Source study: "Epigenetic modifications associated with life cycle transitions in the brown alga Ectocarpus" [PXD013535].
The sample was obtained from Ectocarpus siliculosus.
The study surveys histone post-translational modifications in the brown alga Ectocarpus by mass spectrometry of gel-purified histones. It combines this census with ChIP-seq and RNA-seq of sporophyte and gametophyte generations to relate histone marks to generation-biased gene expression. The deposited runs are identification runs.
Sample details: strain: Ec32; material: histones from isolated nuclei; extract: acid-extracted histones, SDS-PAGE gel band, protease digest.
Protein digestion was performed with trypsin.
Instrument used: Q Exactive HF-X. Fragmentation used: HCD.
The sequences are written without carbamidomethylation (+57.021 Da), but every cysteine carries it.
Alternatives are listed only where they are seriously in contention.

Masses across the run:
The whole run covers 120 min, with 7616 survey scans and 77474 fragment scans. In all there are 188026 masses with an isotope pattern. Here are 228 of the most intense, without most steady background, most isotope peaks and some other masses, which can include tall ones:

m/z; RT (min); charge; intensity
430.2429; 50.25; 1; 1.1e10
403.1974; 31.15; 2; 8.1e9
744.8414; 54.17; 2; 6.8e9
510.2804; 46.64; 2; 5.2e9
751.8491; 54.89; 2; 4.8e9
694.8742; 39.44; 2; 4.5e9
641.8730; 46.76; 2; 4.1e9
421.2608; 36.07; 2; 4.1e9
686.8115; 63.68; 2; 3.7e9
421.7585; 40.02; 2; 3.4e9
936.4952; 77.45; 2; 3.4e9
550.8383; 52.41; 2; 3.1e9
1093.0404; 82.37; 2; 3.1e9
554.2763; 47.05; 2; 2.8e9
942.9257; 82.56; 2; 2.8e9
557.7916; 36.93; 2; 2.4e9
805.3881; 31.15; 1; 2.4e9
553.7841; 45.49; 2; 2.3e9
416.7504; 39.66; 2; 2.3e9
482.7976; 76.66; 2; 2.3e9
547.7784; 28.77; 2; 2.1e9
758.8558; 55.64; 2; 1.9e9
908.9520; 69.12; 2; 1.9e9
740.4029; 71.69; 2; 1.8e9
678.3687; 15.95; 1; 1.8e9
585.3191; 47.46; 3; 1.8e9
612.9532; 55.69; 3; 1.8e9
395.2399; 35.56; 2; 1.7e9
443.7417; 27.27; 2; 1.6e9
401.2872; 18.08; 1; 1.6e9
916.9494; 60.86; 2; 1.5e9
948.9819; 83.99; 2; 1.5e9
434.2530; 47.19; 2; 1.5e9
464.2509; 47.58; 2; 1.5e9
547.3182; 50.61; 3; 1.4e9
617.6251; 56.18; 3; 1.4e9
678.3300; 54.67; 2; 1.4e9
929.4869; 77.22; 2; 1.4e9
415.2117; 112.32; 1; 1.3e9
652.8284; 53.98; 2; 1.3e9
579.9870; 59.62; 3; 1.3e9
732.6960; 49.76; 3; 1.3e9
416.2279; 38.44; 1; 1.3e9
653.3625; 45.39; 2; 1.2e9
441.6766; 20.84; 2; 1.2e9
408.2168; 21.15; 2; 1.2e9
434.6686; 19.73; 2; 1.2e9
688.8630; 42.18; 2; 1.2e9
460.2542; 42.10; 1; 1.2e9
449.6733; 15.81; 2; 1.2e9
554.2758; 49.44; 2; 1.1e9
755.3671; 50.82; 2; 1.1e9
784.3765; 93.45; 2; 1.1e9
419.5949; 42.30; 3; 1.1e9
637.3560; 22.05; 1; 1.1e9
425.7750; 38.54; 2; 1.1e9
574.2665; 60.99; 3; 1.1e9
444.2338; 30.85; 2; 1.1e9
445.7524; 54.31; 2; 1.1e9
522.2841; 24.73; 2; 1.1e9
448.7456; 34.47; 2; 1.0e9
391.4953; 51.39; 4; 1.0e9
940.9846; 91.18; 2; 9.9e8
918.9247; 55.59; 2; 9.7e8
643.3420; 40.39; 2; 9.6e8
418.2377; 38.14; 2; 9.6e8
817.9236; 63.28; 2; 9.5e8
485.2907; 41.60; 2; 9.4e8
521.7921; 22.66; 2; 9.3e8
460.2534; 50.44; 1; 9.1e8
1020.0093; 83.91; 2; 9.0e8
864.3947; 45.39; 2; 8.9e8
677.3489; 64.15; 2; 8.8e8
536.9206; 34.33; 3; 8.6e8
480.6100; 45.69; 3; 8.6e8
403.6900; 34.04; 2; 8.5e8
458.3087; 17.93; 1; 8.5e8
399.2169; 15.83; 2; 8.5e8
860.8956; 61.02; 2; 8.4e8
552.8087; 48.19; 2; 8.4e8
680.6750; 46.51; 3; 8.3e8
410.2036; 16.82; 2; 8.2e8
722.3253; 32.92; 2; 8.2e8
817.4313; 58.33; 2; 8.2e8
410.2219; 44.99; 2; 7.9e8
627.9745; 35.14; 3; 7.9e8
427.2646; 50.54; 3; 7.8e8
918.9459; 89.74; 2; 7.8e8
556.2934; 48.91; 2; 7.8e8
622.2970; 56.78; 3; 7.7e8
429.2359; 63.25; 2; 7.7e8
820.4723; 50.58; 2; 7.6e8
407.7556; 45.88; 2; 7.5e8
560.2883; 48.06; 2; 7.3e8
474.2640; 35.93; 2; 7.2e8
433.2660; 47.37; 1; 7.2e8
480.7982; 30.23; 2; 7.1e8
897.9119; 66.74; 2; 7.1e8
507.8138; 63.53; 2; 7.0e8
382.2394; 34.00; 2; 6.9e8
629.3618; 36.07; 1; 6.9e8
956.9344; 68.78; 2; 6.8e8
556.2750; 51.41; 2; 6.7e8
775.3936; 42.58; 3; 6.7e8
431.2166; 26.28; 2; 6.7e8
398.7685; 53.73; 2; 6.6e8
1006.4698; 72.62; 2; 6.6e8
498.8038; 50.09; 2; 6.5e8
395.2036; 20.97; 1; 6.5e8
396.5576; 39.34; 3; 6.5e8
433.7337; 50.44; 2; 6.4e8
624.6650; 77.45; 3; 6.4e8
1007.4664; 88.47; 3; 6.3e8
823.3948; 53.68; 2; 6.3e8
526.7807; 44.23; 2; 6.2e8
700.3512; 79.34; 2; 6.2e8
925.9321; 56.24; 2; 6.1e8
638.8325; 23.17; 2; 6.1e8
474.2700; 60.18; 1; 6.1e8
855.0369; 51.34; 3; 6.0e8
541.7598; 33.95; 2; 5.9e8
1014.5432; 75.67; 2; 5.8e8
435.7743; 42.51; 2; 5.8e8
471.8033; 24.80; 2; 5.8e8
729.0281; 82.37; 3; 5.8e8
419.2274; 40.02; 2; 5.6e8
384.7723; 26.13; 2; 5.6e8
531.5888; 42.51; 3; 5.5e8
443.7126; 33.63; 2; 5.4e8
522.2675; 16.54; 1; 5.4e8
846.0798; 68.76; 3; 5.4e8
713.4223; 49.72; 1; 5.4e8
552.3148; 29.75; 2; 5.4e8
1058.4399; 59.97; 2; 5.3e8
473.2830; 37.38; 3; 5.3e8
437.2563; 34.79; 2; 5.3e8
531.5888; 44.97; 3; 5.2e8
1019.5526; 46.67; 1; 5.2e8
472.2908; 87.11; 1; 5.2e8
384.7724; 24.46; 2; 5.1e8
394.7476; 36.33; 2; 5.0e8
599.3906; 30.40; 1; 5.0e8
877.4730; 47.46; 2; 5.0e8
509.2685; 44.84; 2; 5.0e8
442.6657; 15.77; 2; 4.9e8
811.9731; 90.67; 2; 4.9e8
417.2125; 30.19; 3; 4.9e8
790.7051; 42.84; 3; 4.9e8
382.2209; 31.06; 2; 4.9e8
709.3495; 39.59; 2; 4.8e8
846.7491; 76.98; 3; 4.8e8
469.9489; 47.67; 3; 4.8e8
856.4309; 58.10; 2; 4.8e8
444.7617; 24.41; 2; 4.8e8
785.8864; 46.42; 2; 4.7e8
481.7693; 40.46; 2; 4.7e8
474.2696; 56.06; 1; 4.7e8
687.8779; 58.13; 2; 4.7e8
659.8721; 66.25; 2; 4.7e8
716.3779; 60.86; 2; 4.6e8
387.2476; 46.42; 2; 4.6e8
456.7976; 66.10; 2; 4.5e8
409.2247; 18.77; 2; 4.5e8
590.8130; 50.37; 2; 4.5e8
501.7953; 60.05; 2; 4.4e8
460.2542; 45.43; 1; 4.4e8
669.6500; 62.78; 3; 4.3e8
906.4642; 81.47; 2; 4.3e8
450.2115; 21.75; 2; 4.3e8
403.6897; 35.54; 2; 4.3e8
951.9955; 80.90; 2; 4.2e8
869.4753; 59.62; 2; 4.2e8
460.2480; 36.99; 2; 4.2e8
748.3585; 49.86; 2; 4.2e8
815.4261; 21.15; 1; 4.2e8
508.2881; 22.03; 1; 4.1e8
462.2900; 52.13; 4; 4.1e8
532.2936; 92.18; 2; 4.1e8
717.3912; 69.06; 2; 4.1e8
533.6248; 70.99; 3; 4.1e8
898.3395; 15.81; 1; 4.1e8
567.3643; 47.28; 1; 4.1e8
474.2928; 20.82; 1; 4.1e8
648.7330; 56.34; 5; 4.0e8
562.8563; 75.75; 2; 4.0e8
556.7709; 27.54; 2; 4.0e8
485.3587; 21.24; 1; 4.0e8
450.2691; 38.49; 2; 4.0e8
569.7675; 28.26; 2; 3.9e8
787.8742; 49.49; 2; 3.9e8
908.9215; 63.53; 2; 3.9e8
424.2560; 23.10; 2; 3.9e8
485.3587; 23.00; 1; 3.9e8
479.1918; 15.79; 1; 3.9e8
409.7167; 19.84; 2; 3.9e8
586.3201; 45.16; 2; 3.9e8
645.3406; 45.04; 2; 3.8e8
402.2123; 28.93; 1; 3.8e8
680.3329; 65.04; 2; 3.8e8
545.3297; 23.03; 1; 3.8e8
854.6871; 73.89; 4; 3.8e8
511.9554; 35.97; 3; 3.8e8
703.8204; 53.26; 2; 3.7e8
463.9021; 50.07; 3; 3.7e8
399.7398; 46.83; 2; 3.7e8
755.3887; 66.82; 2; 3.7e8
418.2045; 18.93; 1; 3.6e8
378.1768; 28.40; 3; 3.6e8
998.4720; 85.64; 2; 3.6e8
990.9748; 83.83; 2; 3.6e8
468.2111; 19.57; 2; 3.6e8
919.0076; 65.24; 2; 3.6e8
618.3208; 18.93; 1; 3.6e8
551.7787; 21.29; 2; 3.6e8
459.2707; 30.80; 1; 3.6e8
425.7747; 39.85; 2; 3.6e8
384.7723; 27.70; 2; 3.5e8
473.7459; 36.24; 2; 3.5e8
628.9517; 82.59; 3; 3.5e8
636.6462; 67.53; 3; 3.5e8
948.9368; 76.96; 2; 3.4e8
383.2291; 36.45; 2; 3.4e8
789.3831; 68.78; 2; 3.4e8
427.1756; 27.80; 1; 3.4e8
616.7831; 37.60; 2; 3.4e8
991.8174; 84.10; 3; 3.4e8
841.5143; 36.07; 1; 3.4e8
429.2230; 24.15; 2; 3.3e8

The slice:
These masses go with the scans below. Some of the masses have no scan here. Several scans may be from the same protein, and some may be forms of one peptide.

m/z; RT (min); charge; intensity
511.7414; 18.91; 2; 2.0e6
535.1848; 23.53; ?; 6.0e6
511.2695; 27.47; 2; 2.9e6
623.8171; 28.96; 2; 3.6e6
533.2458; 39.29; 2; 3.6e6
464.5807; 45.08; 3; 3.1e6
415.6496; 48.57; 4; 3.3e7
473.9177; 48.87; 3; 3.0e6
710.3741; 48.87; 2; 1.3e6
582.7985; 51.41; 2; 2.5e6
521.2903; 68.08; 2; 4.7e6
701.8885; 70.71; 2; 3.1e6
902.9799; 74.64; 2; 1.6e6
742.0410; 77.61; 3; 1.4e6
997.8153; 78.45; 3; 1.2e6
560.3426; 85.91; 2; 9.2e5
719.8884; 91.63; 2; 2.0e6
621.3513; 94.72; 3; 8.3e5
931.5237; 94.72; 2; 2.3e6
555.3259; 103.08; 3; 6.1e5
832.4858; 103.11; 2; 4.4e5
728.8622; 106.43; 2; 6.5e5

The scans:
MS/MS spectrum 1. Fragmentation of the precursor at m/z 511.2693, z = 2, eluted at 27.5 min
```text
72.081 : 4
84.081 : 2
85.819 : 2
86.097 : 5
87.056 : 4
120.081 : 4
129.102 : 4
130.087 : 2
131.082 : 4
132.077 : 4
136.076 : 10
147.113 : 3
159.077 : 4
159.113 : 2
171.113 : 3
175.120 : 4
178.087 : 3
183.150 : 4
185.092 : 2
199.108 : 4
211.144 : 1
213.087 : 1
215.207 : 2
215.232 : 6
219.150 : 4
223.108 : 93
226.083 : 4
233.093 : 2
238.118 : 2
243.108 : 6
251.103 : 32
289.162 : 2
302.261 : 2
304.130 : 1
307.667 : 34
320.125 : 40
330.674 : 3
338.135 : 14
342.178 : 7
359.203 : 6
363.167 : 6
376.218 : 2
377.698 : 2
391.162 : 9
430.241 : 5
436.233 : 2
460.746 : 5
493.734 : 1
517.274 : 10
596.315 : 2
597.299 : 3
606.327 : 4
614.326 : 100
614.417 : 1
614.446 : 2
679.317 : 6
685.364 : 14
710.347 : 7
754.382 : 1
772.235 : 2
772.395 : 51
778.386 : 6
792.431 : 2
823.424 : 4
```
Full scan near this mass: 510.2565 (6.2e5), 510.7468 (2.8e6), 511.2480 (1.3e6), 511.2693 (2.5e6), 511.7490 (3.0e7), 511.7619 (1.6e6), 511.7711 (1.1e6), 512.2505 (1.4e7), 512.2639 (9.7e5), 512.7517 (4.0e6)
Hits:
- TPISYNAQK | 90%
Fragment ions: 147.11 is y1, 710.35 is y6, 823.42 is y7, 460.75 is y8(2+), 199.11 is b2, 129.10 is y1-H2O, 130.09 is y1-NH3, 171.11 is a2, 84.08 is Imm-K-NH3, 86.10 is Imm-L/I, 87.06 is Imm-N, 136.08 is Imm-Y
Probable second peptide in the scan: SYSAPSAPSR, 2+, precursor 511.75. Ions: 175.12 is y1, 251.10 is b2, 338.14 is b3, 359.20 is y3, 430.24 is y4, 517.27 is y5, 614.33 is y6, 685.36 is y7, 772.40 is y8

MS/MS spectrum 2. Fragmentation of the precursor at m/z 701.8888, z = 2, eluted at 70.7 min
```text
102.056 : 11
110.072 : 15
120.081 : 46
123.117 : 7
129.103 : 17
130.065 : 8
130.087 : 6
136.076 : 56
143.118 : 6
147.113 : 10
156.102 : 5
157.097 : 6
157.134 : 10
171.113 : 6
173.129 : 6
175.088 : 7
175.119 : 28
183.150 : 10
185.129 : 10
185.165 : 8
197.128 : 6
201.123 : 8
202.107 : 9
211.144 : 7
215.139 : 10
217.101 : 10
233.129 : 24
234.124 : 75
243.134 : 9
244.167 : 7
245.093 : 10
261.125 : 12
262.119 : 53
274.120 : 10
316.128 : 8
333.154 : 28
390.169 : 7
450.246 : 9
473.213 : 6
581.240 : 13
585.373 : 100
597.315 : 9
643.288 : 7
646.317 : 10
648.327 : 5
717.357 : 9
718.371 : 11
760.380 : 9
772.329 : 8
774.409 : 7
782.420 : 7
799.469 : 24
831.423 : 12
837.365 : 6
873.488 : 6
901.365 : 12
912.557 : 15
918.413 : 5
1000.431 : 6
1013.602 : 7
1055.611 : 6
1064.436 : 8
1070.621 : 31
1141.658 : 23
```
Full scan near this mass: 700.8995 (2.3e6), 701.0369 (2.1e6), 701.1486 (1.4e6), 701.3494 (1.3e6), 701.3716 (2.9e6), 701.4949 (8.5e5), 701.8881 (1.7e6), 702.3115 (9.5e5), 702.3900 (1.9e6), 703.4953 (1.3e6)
Hits:
- NFAGTLVDPITVR | 99%
Fragment ions: 175.12 is y1, 585.37 is y5, 799.47 is y7, 912.56 is y8, 1013.60 is y9, 1070.62 is y10, 1141.66 is y11, 262.12 is b2, 333.15 is b3, 245.09 is b2-NH3, 316.13 is b3-NH3, 473.21 is b5-H2O, 234.12 is a2, 173.13 is int(TV-CO), 183.15 is int(PI-CO), 197.13 is int(TL-H2O), 201.12 is int(TV), 211.14 is int(PI), 215.14 is int(TL), 120.08 is Imm-F

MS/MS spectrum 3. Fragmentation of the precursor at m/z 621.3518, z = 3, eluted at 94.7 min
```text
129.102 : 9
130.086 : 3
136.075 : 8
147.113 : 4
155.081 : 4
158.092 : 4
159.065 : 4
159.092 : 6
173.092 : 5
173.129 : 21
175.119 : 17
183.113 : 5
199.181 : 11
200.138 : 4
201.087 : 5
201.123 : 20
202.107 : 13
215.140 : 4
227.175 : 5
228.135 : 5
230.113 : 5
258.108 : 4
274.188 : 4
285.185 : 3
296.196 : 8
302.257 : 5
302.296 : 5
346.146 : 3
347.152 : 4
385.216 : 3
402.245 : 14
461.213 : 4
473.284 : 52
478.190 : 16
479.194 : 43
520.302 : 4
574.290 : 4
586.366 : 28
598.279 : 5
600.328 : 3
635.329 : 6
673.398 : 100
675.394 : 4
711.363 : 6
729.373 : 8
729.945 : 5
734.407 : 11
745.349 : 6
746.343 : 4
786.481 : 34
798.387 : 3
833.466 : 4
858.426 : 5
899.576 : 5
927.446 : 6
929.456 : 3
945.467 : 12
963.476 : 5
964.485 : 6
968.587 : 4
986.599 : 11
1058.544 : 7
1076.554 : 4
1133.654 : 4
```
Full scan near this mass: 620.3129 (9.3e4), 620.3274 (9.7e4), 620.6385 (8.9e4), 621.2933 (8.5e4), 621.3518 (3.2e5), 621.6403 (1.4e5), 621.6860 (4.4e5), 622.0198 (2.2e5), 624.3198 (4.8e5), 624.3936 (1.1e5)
Hits:
- LSLGTQEFSLLSLAQVR | 99%
Fragment ions: 175.12 is y1, 274.19 is y2, 402.25 is y3, 473.28 is y4, 586.37 is y5, 673.40 is y6, 786.48 is y7, 899.58 is y8, 986.60 is y9, 1133.65 is y10, 201.12 is b2, 600.33 is b6, 729.37 is b7, 963.48 is b9, 1076.55 is b10, 158.09 is y1-NH3, 385.22 is y3-NH3, 968.59 is y9-H2O, 183.11 is b2-H2O, 296.20 is b3-H2O, 711.36 is b7-H2O, 858.43 is b8-H2O, 945.47 is b9-H2O, 1058.54 is b10-H2O, 173.13 is a2, 199.18 is int(LL-CO), 200.14 is int(QV-CO), 227.18 is int(LL), 228.14 is int(QV), 230.11 is int(TQ), 258.11 is int(QE), 964.49 is b9+i

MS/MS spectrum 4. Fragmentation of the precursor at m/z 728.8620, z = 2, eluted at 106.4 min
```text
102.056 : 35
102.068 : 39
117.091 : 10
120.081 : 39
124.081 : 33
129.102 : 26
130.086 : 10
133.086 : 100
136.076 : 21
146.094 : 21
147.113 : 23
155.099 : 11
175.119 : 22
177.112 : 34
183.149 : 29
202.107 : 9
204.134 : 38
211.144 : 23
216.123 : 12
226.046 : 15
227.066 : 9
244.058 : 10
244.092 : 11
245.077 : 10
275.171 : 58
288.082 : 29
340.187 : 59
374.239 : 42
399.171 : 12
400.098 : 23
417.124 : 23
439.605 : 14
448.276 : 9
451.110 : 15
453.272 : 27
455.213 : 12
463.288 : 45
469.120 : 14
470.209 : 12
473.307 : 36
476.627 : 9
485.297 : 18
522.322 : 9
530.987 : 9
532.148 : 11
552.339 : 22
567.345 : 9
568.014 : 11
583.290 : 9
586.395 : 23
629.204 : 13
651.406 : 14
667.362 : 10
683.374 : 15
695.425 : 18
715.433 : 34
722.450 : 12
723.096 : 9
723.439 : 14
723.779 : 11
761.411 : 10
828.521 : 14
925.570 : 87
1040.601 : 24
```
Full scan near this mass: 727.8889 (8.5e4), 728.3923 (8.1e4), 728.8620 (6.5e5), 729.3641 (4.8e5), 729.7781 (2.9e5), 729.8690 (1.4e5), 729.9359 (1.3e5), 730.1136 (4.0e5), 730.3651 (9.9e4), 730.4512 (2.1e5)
Hits: unknown

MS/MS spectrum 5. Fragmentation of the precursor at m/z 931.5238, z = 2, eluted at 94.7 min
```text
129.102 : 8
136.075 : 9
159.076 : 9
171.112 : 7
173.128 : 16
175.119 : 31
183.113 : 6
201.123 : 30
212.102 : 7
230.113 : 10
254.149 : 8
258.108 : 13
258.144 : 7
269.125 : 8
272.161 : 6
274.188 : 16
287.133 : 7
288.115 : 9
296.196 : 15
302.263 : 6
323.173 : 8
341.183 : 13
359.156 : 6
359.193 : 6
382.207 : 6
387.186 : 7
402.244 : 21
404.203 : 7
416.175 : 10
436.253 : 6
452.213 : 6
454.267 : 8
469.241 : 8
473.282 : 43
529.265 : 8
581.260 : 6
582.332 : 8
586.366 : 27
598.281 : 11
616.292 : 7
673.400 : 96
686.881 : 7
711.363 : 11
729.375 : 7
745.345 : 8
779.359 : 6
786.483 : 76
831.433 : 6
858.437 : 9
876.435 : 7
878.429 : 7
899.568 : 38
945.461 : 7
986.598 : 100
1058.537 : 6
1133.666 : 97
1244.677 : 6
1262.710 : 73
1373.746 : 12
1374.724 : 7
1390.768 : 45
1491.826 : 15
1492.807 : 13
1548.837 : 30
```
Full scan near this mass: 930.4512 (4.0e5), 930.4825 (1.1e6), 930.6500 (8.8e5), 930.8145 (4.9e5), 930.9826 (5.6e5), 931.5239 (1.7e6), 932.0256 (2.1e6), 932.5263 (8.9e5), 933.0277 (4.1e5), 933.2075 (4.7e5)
The same neutral mass as scan 3, at another charge and at about the same time. Shared peaks include that scan's y3, y4, y5, y6, y7, y8, y9 and y10.
Hits:
- LSLGTQEFSLLSLAQVR | 99%
Fragment ions: 175.12 is y1, 274.19 is y2, 402.24 is y3, 473.28 is y4, 586.37 is y5, 673.40 is y6, 786.48 is y7, 899.57 is y8, 986.60 is y9, 1133.67 is y10, 1262.71 is y11, 1390.77 is y12, 1491.83 is y13, 1548.84 is y14, 201.12 is b2, 729.38 is b7, 1373.75 is y12-NH3, 686.88 is y12-H2O(2+), 183.11 is b2-H2O, 296.20 is b3-H2O, 454.27 is b5-H2O, 711.36 is b7-H2O, 858.44 is b8-H2O, 945.46 is b9-H2O, 173.13 is a2, 159.08 is int(GT), 171.11 is int(LG), 212.10 is int(TQ-H2O), 230.11 is int(TQ), 254.15 is int(LGT-H2O), 258.11 is int(QE), 258.14 is int(SLG), 269.13 is int(GTQ-H2O), 272.16 is int(LGT), 287.13 is int(GTQ), 359.16 is int(TQE), 359.19 is int(SLGT), 416.18 is int(GTQE)

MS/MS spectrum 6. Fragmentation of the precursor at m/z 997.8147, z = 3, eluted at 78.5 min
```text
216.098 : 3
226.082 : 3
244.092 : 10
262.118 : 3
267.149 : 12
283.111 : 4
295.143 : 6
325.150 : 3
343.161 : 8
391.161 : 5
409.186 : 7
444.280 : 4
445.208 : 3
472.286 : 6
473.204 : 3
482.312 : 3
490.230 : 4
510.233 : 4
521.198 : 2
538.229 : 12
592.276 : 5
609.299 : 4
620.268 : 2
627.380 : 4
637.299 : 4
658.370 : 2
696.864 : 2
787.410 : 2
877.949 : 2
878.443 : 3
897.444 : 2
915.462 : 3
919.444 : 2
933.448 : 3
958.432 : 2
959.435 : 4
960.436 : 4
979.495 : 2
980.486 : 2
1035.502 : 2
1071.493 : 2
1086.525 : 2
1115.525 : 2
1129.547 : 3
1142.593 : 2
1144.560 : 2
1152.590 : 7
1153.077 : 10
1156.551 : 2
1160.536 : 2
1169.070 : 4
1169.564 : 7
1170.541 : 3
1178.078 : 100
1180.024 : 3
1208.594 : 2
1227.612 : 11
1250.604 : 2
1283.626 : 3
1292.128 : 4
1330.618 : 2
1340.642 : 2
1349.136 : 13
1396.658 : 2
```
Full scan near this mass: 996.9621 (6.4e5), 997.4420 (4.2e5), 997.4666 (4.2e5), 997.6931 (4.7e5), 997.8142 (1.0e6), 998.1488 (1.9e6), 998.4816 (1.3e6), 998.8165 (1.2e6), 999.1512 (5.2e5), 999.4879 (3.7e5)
Hits:
- FFNEVPSTWEQAYGPPNLPEVERER | 90%
Fragment ions: 696.86 is y12(2+), 877.95 is y15(2+), 1035.50 is y17(2+), 1129.55 is y19(2+), 1178.08 is y20(2+), 1227.61 is y21(2+), 1292.13 is y22(2+), 1349.14 is y23(2+), 295.14 is b2, 409.19 is b3, 538.23 is b4, 637.30 is b5, 897.44 is y7-NH3, 933.45 is y16-H2O(2+), 1169.07 is y20-H2O(2+), 1169.56 is y20-NH3(2+), 1283.63 is y22-NH3(2+), 1340.64 is y23-NH3(2+), 521.20 is b4-NH3, 620.27 is b5-NH3, 267.15 is a2, 510.23 is a4, 609.30 is a5, 216.10 is int(NE-CO), 226.08 is int(NE-H2O), 244.09 is int(NE), 262.12 is int(FN), 325.15 is int(NEV-H2O), 343.16 is int(NEV), 391.16 is int(FNE), 490.23 is int(FNEV), 878.44 is y15(2+)+i

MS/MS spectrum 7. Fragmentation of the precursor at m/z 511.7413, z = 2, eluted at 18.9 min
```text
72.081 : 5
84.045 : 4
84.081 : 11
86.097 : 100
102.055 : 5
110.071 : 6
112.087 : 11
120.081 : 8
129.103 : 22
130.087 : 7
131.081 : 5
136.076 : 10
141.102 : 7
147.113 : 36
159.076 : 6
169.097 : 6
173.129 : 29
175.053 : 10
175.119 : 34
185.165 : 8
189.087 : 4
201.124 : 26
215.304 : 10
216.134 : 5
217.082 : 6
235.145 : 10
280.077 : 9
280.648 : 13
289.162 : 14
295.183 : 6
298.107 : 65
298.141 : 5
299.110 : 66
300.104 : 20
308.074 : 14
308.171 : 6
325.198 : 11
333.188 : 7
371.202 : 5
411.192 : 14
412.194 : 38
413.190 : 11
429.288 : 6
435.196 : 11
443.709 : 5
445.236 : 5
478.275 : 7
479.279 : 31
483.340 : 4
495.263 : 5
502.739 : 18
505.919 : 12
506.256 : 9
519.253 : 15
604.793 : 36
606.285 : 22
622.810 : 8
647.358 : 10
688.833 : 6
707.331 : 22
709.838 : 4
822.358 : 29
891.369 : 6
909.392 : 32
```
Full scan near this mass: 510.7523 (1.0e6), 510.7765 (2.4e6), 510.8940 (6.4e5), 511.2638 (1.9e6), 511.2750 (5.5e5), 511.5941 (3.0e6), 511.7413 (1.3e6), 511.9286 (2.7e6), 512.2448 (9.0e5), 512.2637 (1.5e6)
Hits:
- ISDTSGESAR | 99%
Fragment ions: 175.12 is y1, 333.19 is y3, 519.25 is y5, 606.29 is y6, 707.33 is y7, 822.36 is y8, 909.39 is y9, 201.12 is b2, 298.14 is b3-H2O, 173.13 is a2, 502.74 is prec-H2O(2+), 84.05 is Imm-E-H2O, 86.10 is Imm-L/I, 102.06 is Imm-E, 112.09 is Imm-R-NH3

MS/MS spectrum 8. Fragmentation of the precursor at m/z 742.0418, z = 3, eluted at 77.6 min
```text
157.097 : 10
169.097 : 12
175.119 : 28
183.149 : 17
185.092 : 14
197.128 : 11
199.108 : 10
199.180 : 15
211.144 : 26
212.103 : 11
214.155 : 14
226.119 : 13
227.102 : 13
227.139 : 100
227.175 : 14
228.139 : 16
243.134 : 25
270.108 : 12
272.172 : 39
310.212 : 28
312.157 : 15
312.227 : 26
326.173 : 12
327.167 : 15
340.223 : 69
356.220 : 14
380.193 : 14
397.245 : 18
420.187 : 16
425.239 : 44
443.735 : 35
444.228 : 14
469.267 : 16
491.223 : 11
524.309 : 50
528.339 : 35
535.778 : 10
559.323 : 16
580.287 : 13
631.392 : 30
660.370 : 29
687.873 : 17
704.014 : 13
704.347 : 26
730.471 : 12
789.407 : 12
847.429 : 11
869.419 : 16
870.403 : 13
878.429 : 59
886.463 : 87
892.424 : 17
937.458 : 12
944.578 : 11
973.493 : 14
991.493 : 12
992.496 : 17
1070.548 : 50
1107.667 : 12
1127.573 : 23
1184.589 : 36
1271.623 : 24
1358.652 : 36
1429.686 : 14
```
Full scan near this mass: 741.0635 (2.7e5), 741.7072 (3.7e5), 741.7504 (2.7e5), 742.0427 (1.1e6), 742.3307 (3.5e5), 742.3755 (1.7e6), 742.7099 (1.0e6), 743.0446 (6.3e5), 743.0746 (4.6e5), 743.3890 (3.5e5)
Hits:
- (+42.01)-ALIEPAGTASSGGPSPETSSLPR | 99%
Fragment ions: 175.12 is y1, 272.17 is y2, 559.32 is y5, 660.37 is y6, 789.41 is y7, 886.46 is y8, 443.74 is y8(2+), 973.49 is y9, 1070.55 is y10, 535.78 is y10(2+), 1127.57 is y11, 1184.59 is y12, 1271.62 is y13, 1358.65 is y14, 1429.69 is y15, 878.43 is y19(2+), 227.14 is b2, 340.22 is b3, 469.27 is b4, 312.23 is a3, 157.10 is int(PS-CO), 169.10 is int(PA), 183.15 is int(LP-CO), 185.09 is int(PS), 199.11 is int(EP-CO), 199.18 is int(LI-CO), 211.14 is int(LP), 212.10 is int(GGP), 226.12 is int(PAG), 227.10 is int(EP), 227.18 is int(LI), 243.13 is int(IE), 327.17 is int(PAGT), 356.22 is int(LIE)

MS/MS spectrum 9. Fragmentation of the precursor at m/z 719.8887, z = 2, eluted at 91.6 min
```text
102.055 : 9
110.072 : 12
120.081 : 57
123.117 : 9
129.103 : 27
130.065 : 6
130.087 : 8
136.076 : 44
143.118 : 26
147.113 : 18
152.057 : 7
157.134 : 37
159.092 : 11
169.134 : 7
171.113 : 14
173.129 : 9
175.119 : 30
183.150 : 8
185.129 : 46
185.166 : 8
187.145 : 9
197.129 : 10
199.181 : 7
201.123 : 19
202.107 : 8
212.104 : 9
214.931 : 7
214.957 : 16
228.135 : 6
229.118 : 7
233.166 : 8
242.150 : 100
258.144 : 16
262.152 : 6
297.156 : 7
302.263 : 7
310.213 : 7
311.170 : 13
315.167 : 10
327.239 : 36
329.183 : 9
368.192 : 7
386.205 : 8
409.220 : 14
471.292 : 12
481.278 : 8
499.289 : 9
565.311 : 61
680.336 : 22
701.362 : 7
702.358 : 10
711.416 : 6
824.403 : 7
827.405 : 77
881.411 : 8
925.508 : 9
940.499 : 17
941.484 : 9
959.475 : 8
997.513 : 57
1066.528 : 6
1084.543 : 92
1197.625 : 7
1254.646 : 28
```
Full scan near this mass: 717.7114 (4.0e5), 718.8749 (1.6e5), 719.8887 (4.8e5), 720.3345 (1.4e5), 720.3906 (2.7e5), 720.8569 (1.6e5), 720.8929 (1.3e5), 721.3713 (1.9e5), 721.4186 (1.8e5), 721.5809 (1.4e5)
Hits:
- LAGLSGIFDGVFSR | 99%
Fragment ions: 175.12 is y1, 262.15 is y2, 409.22 is y3, 565.31 is y5, 680.34 is y6, 827.41 is y7, 940.50 is y8, 997.51 is y9, 1084.54 is y10, 1197.63 is y11, 1254.65 is y12, 185.13 is b2, 242.15 is b3, 499.29 is b6, 1066.53 is y10-H2O, 481.28 is b6-H2O, 157.13 is a2, 471.29 is a6, 143.12 is int(GL-CO), 171.11 is int(GL), 173.13 is int(LS-CO), 201.12 is int(LS), 258.14 is int(GLS), 315.17 is int(GLSG), 329.18 is int(AGLS), 120.08 is Imm-F

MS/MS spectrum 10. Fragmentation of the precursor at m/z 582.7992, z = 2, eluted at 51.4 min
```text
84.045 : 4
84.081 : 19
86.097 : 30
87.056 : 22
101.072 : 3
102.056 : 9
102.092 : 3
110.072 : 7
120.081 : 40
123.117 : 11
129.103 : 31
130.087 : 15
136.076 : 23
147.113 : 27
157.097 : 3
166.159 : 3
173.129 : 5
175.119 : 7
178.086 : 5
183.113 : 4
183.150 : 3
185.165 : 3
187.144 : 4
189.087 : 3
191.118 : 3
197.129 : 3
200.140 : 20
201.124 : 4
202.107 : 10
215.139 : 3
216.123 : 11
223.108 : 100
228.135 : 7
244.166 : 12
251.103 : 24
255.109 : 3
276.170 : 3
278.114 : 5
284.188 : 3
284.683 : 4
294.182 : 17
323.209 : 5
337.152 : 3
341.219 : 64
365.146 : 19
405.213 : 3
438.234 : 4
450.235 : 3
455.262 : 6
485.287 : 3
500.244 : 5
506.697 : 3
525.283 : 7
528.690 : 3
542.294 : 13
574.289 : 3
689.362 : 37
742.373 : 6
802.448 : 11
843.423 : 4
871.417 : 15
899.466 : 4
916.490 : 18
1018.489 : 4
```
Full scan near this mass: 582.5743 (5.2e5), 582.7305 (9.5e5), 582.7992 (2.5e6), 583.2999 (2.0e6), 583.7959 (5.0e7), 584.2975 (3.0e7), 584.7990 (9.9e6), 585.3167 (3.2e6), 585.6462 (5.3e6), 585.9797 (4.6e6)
Hits:
- DRLDLEEFK | 99%
Fragment ions: 147.11 is y1, 294.18 is y2, 525.28 is y8(2+), 500.24 is b4, 742.37 is b6, 871.42 is b7, 1018.49 is b8, 129.10 is y1-H2O, 130.09 is y1-NH3, 276.17 is y2-H2O, 405.21 is y3-H2O, 438.23 is y7-H2O(2+), 255.11 is b2-NH3, 843.42 is a7, 574.29 is prec-NH3(2+), 84.05 is Imm-E-H2O, 84.08 is Imm-K-NH3, 86.10 is Imm-L/I, 102.06 is Imm-E, 120.08 is Imm-F
Probable second peptide in the scan: SYNIFSNPPK, 2+, precursor 583.80. Ions: 244.17 is y2, 251.10 is b2, 341.22 is y3, 365.15 is b3, 455.26 is y4, 542.29 is y5, 689.36 is y6, 802.45 is y7, 916.49 is y8

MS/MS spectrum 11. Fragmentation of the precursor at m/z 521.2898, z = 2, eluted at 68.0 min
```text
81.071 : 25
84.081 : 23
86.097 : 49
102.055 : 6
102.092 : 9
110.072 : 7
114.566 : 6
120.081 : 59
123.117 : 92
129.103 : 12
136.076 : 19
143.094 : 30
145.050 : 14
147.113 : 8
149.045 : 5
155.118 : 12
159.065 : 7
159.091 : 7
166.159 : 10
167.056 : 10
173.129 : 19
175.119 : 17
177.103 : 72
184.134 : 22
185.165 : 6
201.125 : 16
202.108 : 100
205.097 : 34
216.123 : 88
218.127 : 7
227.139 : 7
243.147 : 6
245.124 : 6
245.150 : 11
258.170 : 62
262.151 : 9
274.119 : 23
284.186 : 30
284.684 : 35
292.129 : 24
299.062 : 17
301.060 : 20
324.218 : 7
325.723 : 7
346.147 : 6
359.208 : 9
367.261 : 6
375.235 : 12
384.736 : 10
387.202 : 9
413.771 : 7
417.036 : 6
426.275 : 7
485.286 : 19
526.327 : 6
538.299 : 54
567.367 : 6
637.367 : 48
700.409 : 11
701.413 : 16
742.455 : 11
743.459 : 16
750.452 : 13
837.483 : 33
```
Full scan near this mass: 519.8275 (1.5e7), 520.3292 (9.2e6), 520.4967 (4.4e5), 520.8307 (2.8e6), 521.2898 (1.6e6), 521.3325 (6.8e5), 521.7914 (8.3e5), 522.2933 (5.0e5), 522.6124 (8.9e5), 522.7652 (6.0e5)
Hits:
- GFSLVYLSR | 99%
Fragment ions: 175.12 is y1, 262.15 is y2, 375.24 is y3, 538.30 is y4, 637.37 is y5, 750.45 is y6, 837.48 is y7, 205.10 is b2, 292.13 is b3, 245.12 is y2-NH3, 274.12 is b3-H2O, 387.20 is b4-H2O, 177.10 is a2, 86.10 is Imm-L/I, 120.08 is Imm-F, 136.08 is Imm-Y

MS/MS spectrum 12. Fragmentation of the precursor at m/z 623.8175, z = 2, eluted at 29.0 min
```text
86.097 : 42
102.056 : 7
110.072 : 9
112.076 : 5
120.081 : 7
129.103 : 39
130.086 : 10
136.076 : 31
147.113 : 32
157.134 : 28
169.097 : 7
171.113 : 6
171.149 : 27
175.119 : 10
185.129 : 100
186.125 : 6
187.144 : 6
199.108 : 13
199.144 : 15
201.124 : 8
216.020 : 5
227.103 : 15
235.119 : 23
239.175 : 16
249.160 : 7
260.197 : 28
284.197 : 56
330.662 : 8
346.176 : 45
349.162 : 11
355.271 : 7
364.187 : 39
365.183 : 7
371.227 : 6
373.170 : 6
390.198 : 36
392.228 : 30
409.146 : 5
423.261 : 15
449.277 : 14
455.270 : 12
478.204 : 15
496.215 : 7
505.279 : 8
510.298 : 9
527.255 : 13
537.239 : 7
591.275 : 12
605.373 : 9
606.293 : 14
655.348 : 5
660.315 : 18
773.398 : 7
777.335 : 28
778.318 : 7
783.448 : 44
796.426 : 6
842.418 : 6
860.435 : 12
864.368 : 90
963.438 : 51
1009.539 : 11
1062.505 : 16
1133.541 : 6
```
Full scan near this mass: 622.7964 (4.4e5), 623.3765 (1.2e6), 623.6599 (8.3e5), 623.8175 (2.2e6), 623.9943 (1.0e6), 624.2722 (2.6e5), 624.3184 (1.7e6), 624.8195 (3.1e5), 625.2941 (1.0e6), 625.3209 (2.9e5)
Hits:
- LAVVSGENSQDK | 99%
Fragment ions: 147.11 is y1, 390.20 is y3, 591.28 is y5, 777.34 is y7, 864.37 is y8, 963.44 is y9, 1062.51 is y10, 1133.54 is y11, 185.13 is b2, 284.20 is b3, 129.10 is y1-H2O, 130.09 is y1-NH3, 373.17 is y3-NH3, 157.13 is a2, 171.11 is int(AV), 171.15 is int(VV-CO), 199.14 is int(VV), 86.10 is Imm-L/I, 102.06 is Imm-E

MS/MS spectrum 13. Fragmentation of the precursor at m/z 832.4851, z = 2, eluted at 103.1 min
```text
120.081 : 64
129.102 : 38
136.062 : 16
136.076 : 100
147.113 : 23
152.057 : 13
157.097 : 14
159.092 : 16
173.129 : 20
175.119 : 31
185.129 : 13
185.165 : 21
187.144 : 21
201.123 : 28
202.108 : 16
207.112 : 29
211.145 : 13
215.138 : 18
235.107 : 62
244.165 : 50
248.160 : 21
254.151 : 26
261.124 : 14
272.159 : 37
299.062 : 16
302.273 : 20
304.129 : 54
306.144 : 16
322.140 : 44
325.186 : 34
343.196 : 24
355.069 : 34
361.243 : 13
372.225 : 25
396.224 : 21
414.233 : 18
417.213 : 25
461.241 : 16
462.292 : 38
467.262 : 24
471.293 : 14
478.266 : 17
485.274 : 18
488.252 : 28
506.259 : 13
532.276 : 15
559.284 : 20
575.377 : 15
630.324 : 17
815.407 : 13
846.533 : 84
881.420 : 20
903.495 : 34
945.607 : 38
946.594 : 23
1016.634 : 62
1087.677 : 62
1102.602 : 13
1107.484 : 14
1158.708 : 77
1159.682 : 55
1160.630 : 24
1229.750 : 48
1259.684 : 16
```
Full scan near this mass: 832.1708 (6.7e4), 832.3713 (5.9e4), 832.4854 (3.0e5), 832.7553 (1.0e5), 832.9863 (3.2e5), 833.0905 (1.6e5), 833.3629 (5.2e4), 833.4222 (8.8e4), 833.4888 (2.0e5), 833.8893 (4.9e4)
Hits:
- YASLAAAAVGTLLTLTK | 99%
Fragment ions: 147.11 is y1, 248.16 is y2, 361.24 is y3, 462.29 is y4, 575.38 is y5, 846.53 is y8, 945.61 is y9, 1016.63 is y10, 1087.68 is y11, 1158.71 is y12, 1229.75 is y13, 235.11 is b2, 322.14 is b3, 506.26 is b5, 129.10 is y1-H2O, 304.13 is b3-H2O, 417.21 is b4-H2O, 488.25 is b5-H2O, 559.28 is b6-H2O, 630.32 is b7-H2O, 207.11 is a2, 478.27 is a5, 157.10 is int(VG), 173.13 is int(SL-CO), 185.13 is int(LA), 187.14 is int(TL-CO), 201.12 is int(SL), 215.14 is int(TL), 254.15 is int(ASL-H2O), 272.16 is int(ASL), 343.20 is int(ASLA), 136.08 is Imm-Y

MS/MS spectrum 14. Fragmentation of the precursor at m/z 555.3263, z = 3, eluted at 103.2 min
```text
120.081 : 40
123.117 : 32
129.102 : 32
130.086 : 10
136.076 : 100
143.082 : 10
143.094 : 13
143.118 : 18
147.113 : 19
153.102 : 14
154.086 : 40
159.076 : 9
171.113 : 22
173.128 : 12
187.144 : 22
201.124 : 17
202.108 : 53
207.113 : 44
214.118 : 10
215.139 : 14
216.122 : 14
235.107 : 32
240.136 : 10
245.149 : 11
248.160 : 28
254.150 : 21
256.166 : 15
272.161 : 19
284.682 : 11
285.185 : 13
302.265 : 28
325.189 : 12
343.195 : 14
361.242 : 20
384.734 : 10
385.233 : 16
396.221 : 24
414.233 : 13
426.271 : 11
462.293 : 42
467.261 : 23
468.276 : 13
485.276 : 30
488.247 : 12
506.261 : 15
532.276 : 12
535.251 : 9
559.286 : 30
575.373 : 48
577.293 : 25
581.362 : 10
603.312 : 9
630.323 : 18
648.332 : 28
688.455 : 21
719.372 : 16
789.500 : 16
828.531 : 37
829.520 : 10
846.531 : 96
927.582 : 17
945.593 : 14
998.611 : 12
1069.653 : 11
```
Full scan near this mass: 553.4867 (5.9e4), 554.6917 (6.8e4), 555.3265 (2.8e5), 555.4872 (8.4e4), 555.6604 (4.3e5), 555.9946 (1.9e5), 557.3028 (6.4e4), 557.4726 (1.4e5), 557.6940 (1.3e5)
The same neutral mass as scan 13, at another charge and at about the same time. The peaks in common include that scan's b5, y1, y2, y3, y4, y5, y8 and y9.
Hits:
- YASLAAAAVGTLLTLTK | 99%
Fragment ions: 147.11 is y1, 248.16 is y2, 361.24 is y3, 462.29 is y4, 575.37 is y5, 688.46 is y6, 789.50 is y7, 846.53 is y8, 945.59 is y9, 235.11 is b2, 506.26 is b5, 577.29 is b6, 648.33 is b7, 719.37 is b8, 129.10 is y1-H2O, 130.09 is y1-NH3, 828.53 is y8-H2O, 927.58 is y9-H2O, 998.61 is y10-H2O, 1069.65 is y11-H2O, 488.25 is b5-H2O, 559.29 is b6-H2O, 630.32 is b7-H2O, 207.11 is a2, 143.08 is int(AA), 143.12 is int(AV-CO), 159.08 is int(AS), 171.11 is int(AV), 173.13 is int(SL-CO), 187.14 is int(TL-CO), 201.12 is int(SL), 214.12 is int(AAA), 215.14 is int(TL), 254.15 is int(ASL-H2O), 256.17 is int(LAA), 272.16 is int(ASL), 343.20 is int(ASLA), 136.08 is Imm-Y

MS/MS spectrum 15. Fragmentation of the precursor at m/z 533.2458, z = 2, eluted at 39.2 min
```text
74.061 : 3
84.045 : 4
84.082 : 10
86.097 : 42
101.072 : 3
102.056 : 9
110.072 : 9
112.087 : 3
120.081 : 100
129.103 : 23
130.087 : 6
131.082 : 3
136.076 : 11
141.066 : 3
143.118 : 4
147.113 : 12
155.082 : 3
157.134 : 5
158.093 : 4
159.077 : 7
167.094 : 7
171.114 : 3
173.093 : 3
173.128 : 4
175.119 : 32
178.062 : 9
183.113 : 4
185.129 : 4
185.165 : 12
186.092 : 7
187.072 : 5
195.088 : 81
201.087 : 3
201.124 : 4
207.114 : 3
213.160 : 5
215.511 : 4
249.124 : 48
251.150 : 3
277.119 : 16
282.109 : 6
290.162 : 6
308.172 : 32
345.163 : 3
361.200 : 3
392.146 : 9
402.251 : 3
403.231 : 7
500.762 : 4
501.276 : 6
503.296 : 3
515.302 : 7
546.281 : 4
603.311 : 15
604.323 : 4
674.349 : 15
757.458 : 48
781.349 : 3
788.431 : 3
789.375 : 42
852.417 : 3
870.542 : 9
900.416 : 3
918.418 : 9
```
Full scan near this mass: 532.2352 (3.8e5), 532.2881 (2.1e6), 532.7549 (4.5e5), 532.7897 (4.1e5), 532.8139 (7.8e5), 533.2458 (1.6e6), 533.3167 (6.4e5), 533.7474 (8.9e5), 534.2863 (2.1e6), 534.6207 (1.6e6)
Hits:
- FEDAAELDR | 90%
Fragment ions: 175.12 is y1, 403.23 is y3, 603.31 is y5, 674.35 is y6, 789.38 is y7, 918.42 is y8, 277.12 is b2, 392.15 is b3, 158.09 is y1-NH3, 900.42 is y8-H2O, 249.12 is a2, 159.08 is int(DA-CO), 173.09 is int(AE-CO), 187.07 is int(DA), 201.09 is int(AE), 84.05 is Imm-E-H2O, 86.10 is Imm-L/I, 102.06 is Imm-E, 112.09 is Imm-R-NH3, 120.08 is Imm-F

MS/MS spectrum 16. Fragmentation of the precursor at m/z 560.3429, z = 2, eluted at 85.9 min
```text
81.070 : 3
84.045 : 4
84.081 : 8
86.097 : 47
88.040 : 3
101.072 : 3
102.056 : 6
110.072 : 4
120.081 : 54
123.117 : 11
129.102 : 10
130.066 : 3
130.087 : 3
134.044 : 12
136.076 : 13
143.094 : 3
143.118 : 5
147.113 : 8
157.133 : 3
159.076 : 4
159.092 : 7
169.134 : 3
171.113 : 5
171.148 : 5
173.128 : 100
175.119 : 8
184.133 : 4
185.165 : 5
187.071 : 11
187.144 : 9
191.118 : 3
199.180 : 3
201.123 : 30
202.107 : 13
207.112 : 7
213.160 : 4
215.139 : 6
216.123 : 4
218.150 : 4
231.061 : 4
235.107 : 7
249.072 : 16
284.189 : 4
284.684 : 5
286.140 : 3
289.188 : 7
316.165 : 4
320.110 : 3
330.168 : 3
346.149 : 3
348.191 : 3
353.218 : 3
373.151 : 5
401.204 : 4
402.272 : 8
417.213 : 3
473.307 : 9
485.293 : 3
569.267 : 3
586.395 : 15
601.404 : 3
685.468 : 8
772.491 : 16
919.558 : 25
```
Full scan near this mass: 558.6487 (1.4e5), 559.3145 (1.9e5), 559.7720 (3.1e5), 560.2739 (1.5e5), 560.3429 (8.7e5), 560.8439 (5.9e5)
Hits:
- SIFSVLALAAK | 99%
Fragment ions: 147.11 is y1, 218.15 is y2, 289.19 is y3, 402.27 is y4, 473.31 is y5, 586.40 is y6, 685.47 is y7, 772.49 is y8, 919.56 is y9, 201.12 is b2, 348.19 is b3, 129.10 is y1-H2O, 130.09 is y1-NH3, 417.21 is b4-H2O, 173.13 is a2, 185.17 is int(VL-CO), 207.11 is int(FS-CO), 213.16 is int(VL), 235.11 is int(FS), 84.08 is Imm-K-NH3, 86.10 is Imm-L/I, 120.08 is Imm-F

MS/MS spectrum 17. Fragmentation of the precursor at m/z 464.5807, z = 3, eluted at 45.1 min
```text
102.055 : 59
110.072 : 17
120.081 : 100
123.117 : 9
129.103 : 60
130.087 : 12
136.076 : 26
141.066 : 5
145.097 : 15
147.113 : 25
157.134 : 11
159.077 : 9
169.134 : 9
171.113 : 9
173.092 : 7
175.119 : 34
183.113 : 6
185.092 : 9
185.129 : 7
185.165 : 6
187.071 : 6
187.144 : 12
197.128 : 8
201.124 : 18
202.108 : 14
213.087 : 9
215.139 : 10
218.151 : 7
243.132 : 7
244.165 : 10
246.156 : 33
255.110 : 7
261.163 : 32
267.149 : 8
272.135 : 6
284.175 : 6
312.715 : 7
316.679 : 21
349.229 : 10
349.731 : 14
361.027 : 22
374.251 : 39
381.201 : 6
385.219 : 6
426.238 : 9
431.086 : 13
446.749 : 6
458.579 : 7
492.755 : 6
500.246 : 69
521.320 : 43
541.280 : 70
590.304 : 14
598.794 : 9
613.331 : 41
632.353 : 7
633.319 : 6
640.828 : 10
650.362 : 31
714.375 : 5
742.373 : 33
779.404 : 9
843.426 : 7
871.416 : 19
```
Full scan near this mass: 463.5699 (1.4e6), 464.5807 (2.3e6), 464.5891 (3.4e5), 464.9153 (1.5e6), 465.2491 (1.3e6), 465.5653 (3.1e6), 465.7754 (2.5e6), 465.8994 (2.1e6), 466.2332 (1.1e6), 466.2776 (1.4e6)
Relative to scan 10, the neutral mass is about 227.14 Da heavier. The peaks in common include scan 10's b4, b6 and b7. Moved by the same mass: scan 10's y1 to 374.25 (y3 here), y2 to 521.32 (y4 here).
Hits:
- DRLDLEEFKAR | 99%
Fragment ions: 175.12 is y1, 246.16 is y2, 374.25 is y3, 521.32 is y4, 261.16 is y4(2+), 650.36 is y5, 779.40 is y6, 446.75 is y7(2+), 426.24 is y10(3+), 272.14 is b2, 385.22 is b3, 500.25 is b4, 613.33 is b5, 742.37 is b6, 871.42 is b7, 632.35 is y5-H2O, 316.68 is y5-H2O(2+), 381.20 is y6-H2O(2+), 255.11 is b2-NH3, 714.38 is a6, 843.43 is a7, 458.58 is prec-H2O(3+), 215.14 is int(LE-CO), 243.13 is int(LE), 102.06 is Imm-E, 120.08 is Imm-F

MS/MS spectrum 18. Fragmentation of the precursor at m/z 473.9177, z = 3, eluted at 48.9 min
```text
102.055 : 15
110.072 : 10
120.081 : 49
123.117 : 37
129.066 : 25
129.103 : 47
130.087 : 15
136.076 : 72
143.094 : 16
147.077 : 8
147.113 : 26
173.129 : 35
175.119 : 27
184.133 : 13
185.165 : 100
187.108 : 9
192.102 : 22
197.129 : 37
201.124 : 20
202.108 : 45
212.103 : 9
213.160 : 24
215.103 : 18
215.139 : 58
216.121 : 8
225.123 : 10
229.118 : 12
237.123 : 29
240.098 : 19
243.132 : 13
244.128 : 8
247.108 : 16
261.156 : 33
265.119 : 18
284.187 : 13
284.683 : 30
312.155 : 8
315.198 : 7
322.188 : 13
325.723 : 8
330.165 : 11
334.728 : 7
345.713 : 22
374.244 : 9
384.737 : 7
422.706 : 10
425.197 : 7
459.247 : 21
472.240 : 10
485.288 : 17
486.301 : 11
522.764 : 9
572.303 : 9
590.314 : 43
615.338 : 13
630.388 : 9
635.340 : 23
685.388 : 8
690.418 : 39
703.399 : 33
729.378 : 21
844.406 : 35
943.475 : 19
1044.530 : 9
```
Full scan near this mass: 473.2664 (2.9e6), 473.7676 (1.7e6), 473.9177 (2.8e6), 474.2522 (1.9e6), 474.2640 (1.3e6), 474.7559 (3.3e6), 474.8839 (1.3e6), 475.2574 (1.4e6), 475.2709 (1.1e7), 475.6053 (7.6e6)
Hits:
- VIYTVDNGVHFR | 99%
Fragment ions: 175.12 is y1, 322.19 is y2, 459.25 is y3, 615.34 is y5, 729.38 is y6, 844.41 is y7, 422.71 is y7(2+), 943.48 is y8, 472.24 is y8(2+), 1044.53 is y9, 522.76 is y9(2+), 213.16 is b2, 185.17 is a2, 110.07 is Imm-H, 120.08 is Imm-F, 136.08 is Imm-Y

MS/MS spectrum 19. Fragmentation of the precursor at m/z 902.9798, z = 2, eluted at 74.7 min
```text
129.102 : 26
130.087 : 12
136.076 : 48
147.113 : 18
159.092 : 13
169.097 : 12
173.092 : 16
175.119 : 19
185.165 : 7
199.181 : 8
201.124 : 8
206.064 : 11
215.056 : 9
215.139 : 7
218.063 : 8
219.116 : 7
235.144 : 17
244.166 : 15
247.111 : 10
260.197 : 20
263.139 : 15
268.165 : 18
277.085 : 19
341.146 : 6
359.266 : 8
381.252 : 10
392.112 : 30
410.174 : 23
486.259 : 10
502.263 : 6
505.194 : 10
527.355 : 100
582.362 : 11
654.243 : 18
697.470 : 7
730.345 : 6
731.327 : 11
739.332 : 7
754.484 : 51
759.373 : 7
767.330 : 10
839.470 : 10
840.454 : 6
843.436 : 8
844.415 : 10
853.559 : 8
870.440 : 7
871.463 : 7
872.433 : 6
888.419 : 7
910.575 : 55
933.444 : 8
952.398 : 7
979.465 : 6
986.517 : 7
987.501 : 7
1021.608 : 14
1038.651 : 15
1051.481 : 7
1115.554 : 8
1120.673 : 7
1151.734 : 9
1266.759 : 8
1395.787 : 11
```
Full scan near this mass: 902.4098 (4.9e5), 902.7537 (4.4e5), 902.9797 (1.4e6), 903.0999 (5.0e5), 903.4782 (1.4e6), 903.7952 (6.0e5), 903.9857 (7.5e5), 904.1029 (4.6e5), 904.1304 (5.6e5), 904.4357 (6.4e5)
Hits:
- YVM(+15.99)EDLQGVGGIPAVLK | 99%
Fragment ions: 147.11 is y1, 260.20 is y2, 359.27 is y3, 527.36 is y5, 697.47 is y7, 754.48 is y8, 853.56 is y9, 910.58 is y10, 1266.76 is y13, 1395.79 is y14, 263.14 is b2, 410.17 is b3, 654.24 is b5, 767.33 is b6, 952.40 is b8, 1051.48 is b9, 129.10 is y1-H2O, 130.09 is y1-NH3, 1021.61 is y11-NH3, 235.14 is a2, 739.33 is a6, 169.10 is int(PA), 219.12 is int(VM(+15.99)-CO), 247.11 is int(VM(+15.99)), 268.17 is int(GIP), 277.09 is int(M(+15.99)E), 381.25 is int(IPAV), 392.11 is int(M(+15.99)ED), 505.19 is int(M(+15.99)EDL), 136.08 is Imm-Y

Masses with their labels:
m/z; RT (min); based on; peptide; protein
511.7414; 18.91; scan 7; ISDTSGESAR; Uncharacterized protein (D7FVZ1)
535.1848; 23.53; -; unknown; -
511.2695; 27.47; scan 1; TPISYNAQK; 2Fe-2S ferredoxin-type domain-containing protein (D8LM70)
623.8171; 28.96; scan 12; LAVVSGENSQDK; 2Fe-2S ferredoxin-type domain-containing protein (D8LM70)
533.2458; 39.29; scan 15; FEDAAELDR; 2Fe-2S ferredoxin-type domain-containing protein (D8LM70)
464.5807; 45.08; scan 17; DRLDLEEFKAR; Uncharacterized protein (D7FVZ1)
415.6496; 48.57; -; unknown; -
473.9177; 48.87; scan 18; VIYTVDNGVHFR; Uncharacterized protein (D7FVZ1)
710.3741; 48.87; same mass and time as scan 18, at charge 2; VIYTVDNGVHFR; Uncharacterized protein (D7FVZ1)
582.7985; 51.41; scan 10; DRLDLEEFK; Uncharacterized protein (D7FVZ1)
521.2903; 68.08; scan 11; GFSLVYLSR; Uncharacterized protein (D7FVZ1)
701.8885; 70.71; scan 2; NFAGTLVDPITVR; 2Fe-2S ferredoxin-type domain-containing protein (D8LM70)
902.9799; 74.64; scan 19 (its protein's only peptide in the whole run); YVM(+15.99)EDLQGVGGIPAVLK; DAD (rests on one peptide)
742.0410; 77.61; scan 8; (+42.01)-ALIEPAGTASSGGPSPETSSLPR; Uncharacterized protein (D7FVZ1)
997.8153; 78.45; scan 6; FFNEVPSTWEQAYGPPNLPEVERER; 2Fe-2S ferredoxin-type domain-containing protein (D8LM70)
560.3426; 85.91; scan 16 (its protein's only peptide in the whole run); SIFSVLALAAK; BIG1 (rests on one peptide)
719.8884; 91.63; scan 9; LAGLSGIFDGVFSR; YeeE/YedE family protein (D7G370)
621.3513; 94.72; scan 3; LSLGTQEFSLLSLAQVR; Uncharacterized protein (D7FVZ1)
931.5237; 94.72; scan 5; LSLGTQEFSLLSLAQVR; Uncharacterized protein (D7FVZ1)
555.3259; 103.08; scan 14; YASLAAAAVGTLLTLTK; YeeE/YedE family protein (D7G370)
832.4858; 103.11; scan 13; YASLAAAAVGTLLTLTK; YeeE/YedE family protein (D7G370)
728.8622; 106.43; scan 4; unknown; -

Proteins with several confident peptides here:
- Scans 1, 2, 6, 12 and 15: 5 peptides of 2Fe-2S ferredoxin-type domain-containing protein (Esi_0388_0013, D8LM70). These scans cover residues 178-199, 281-305 and 361-381 of its 451 residues.
- Scans 3, 5, 7, 8, 10, 11, 17 and 18: 7 peptides of Uncharacterized protein (Esi_0003_0120, D7FVZ1). These scans cover residues 2-24, 32-52, 72-83, 95-111 and 142-150 of its 197 residues.
- Scans 9, 13 and 14: 2 peptides of YeeE/YedE family protein (Esi_0050_0039, D7G370). These scans cover residues 8-21 and 139-155 of its 336 residues.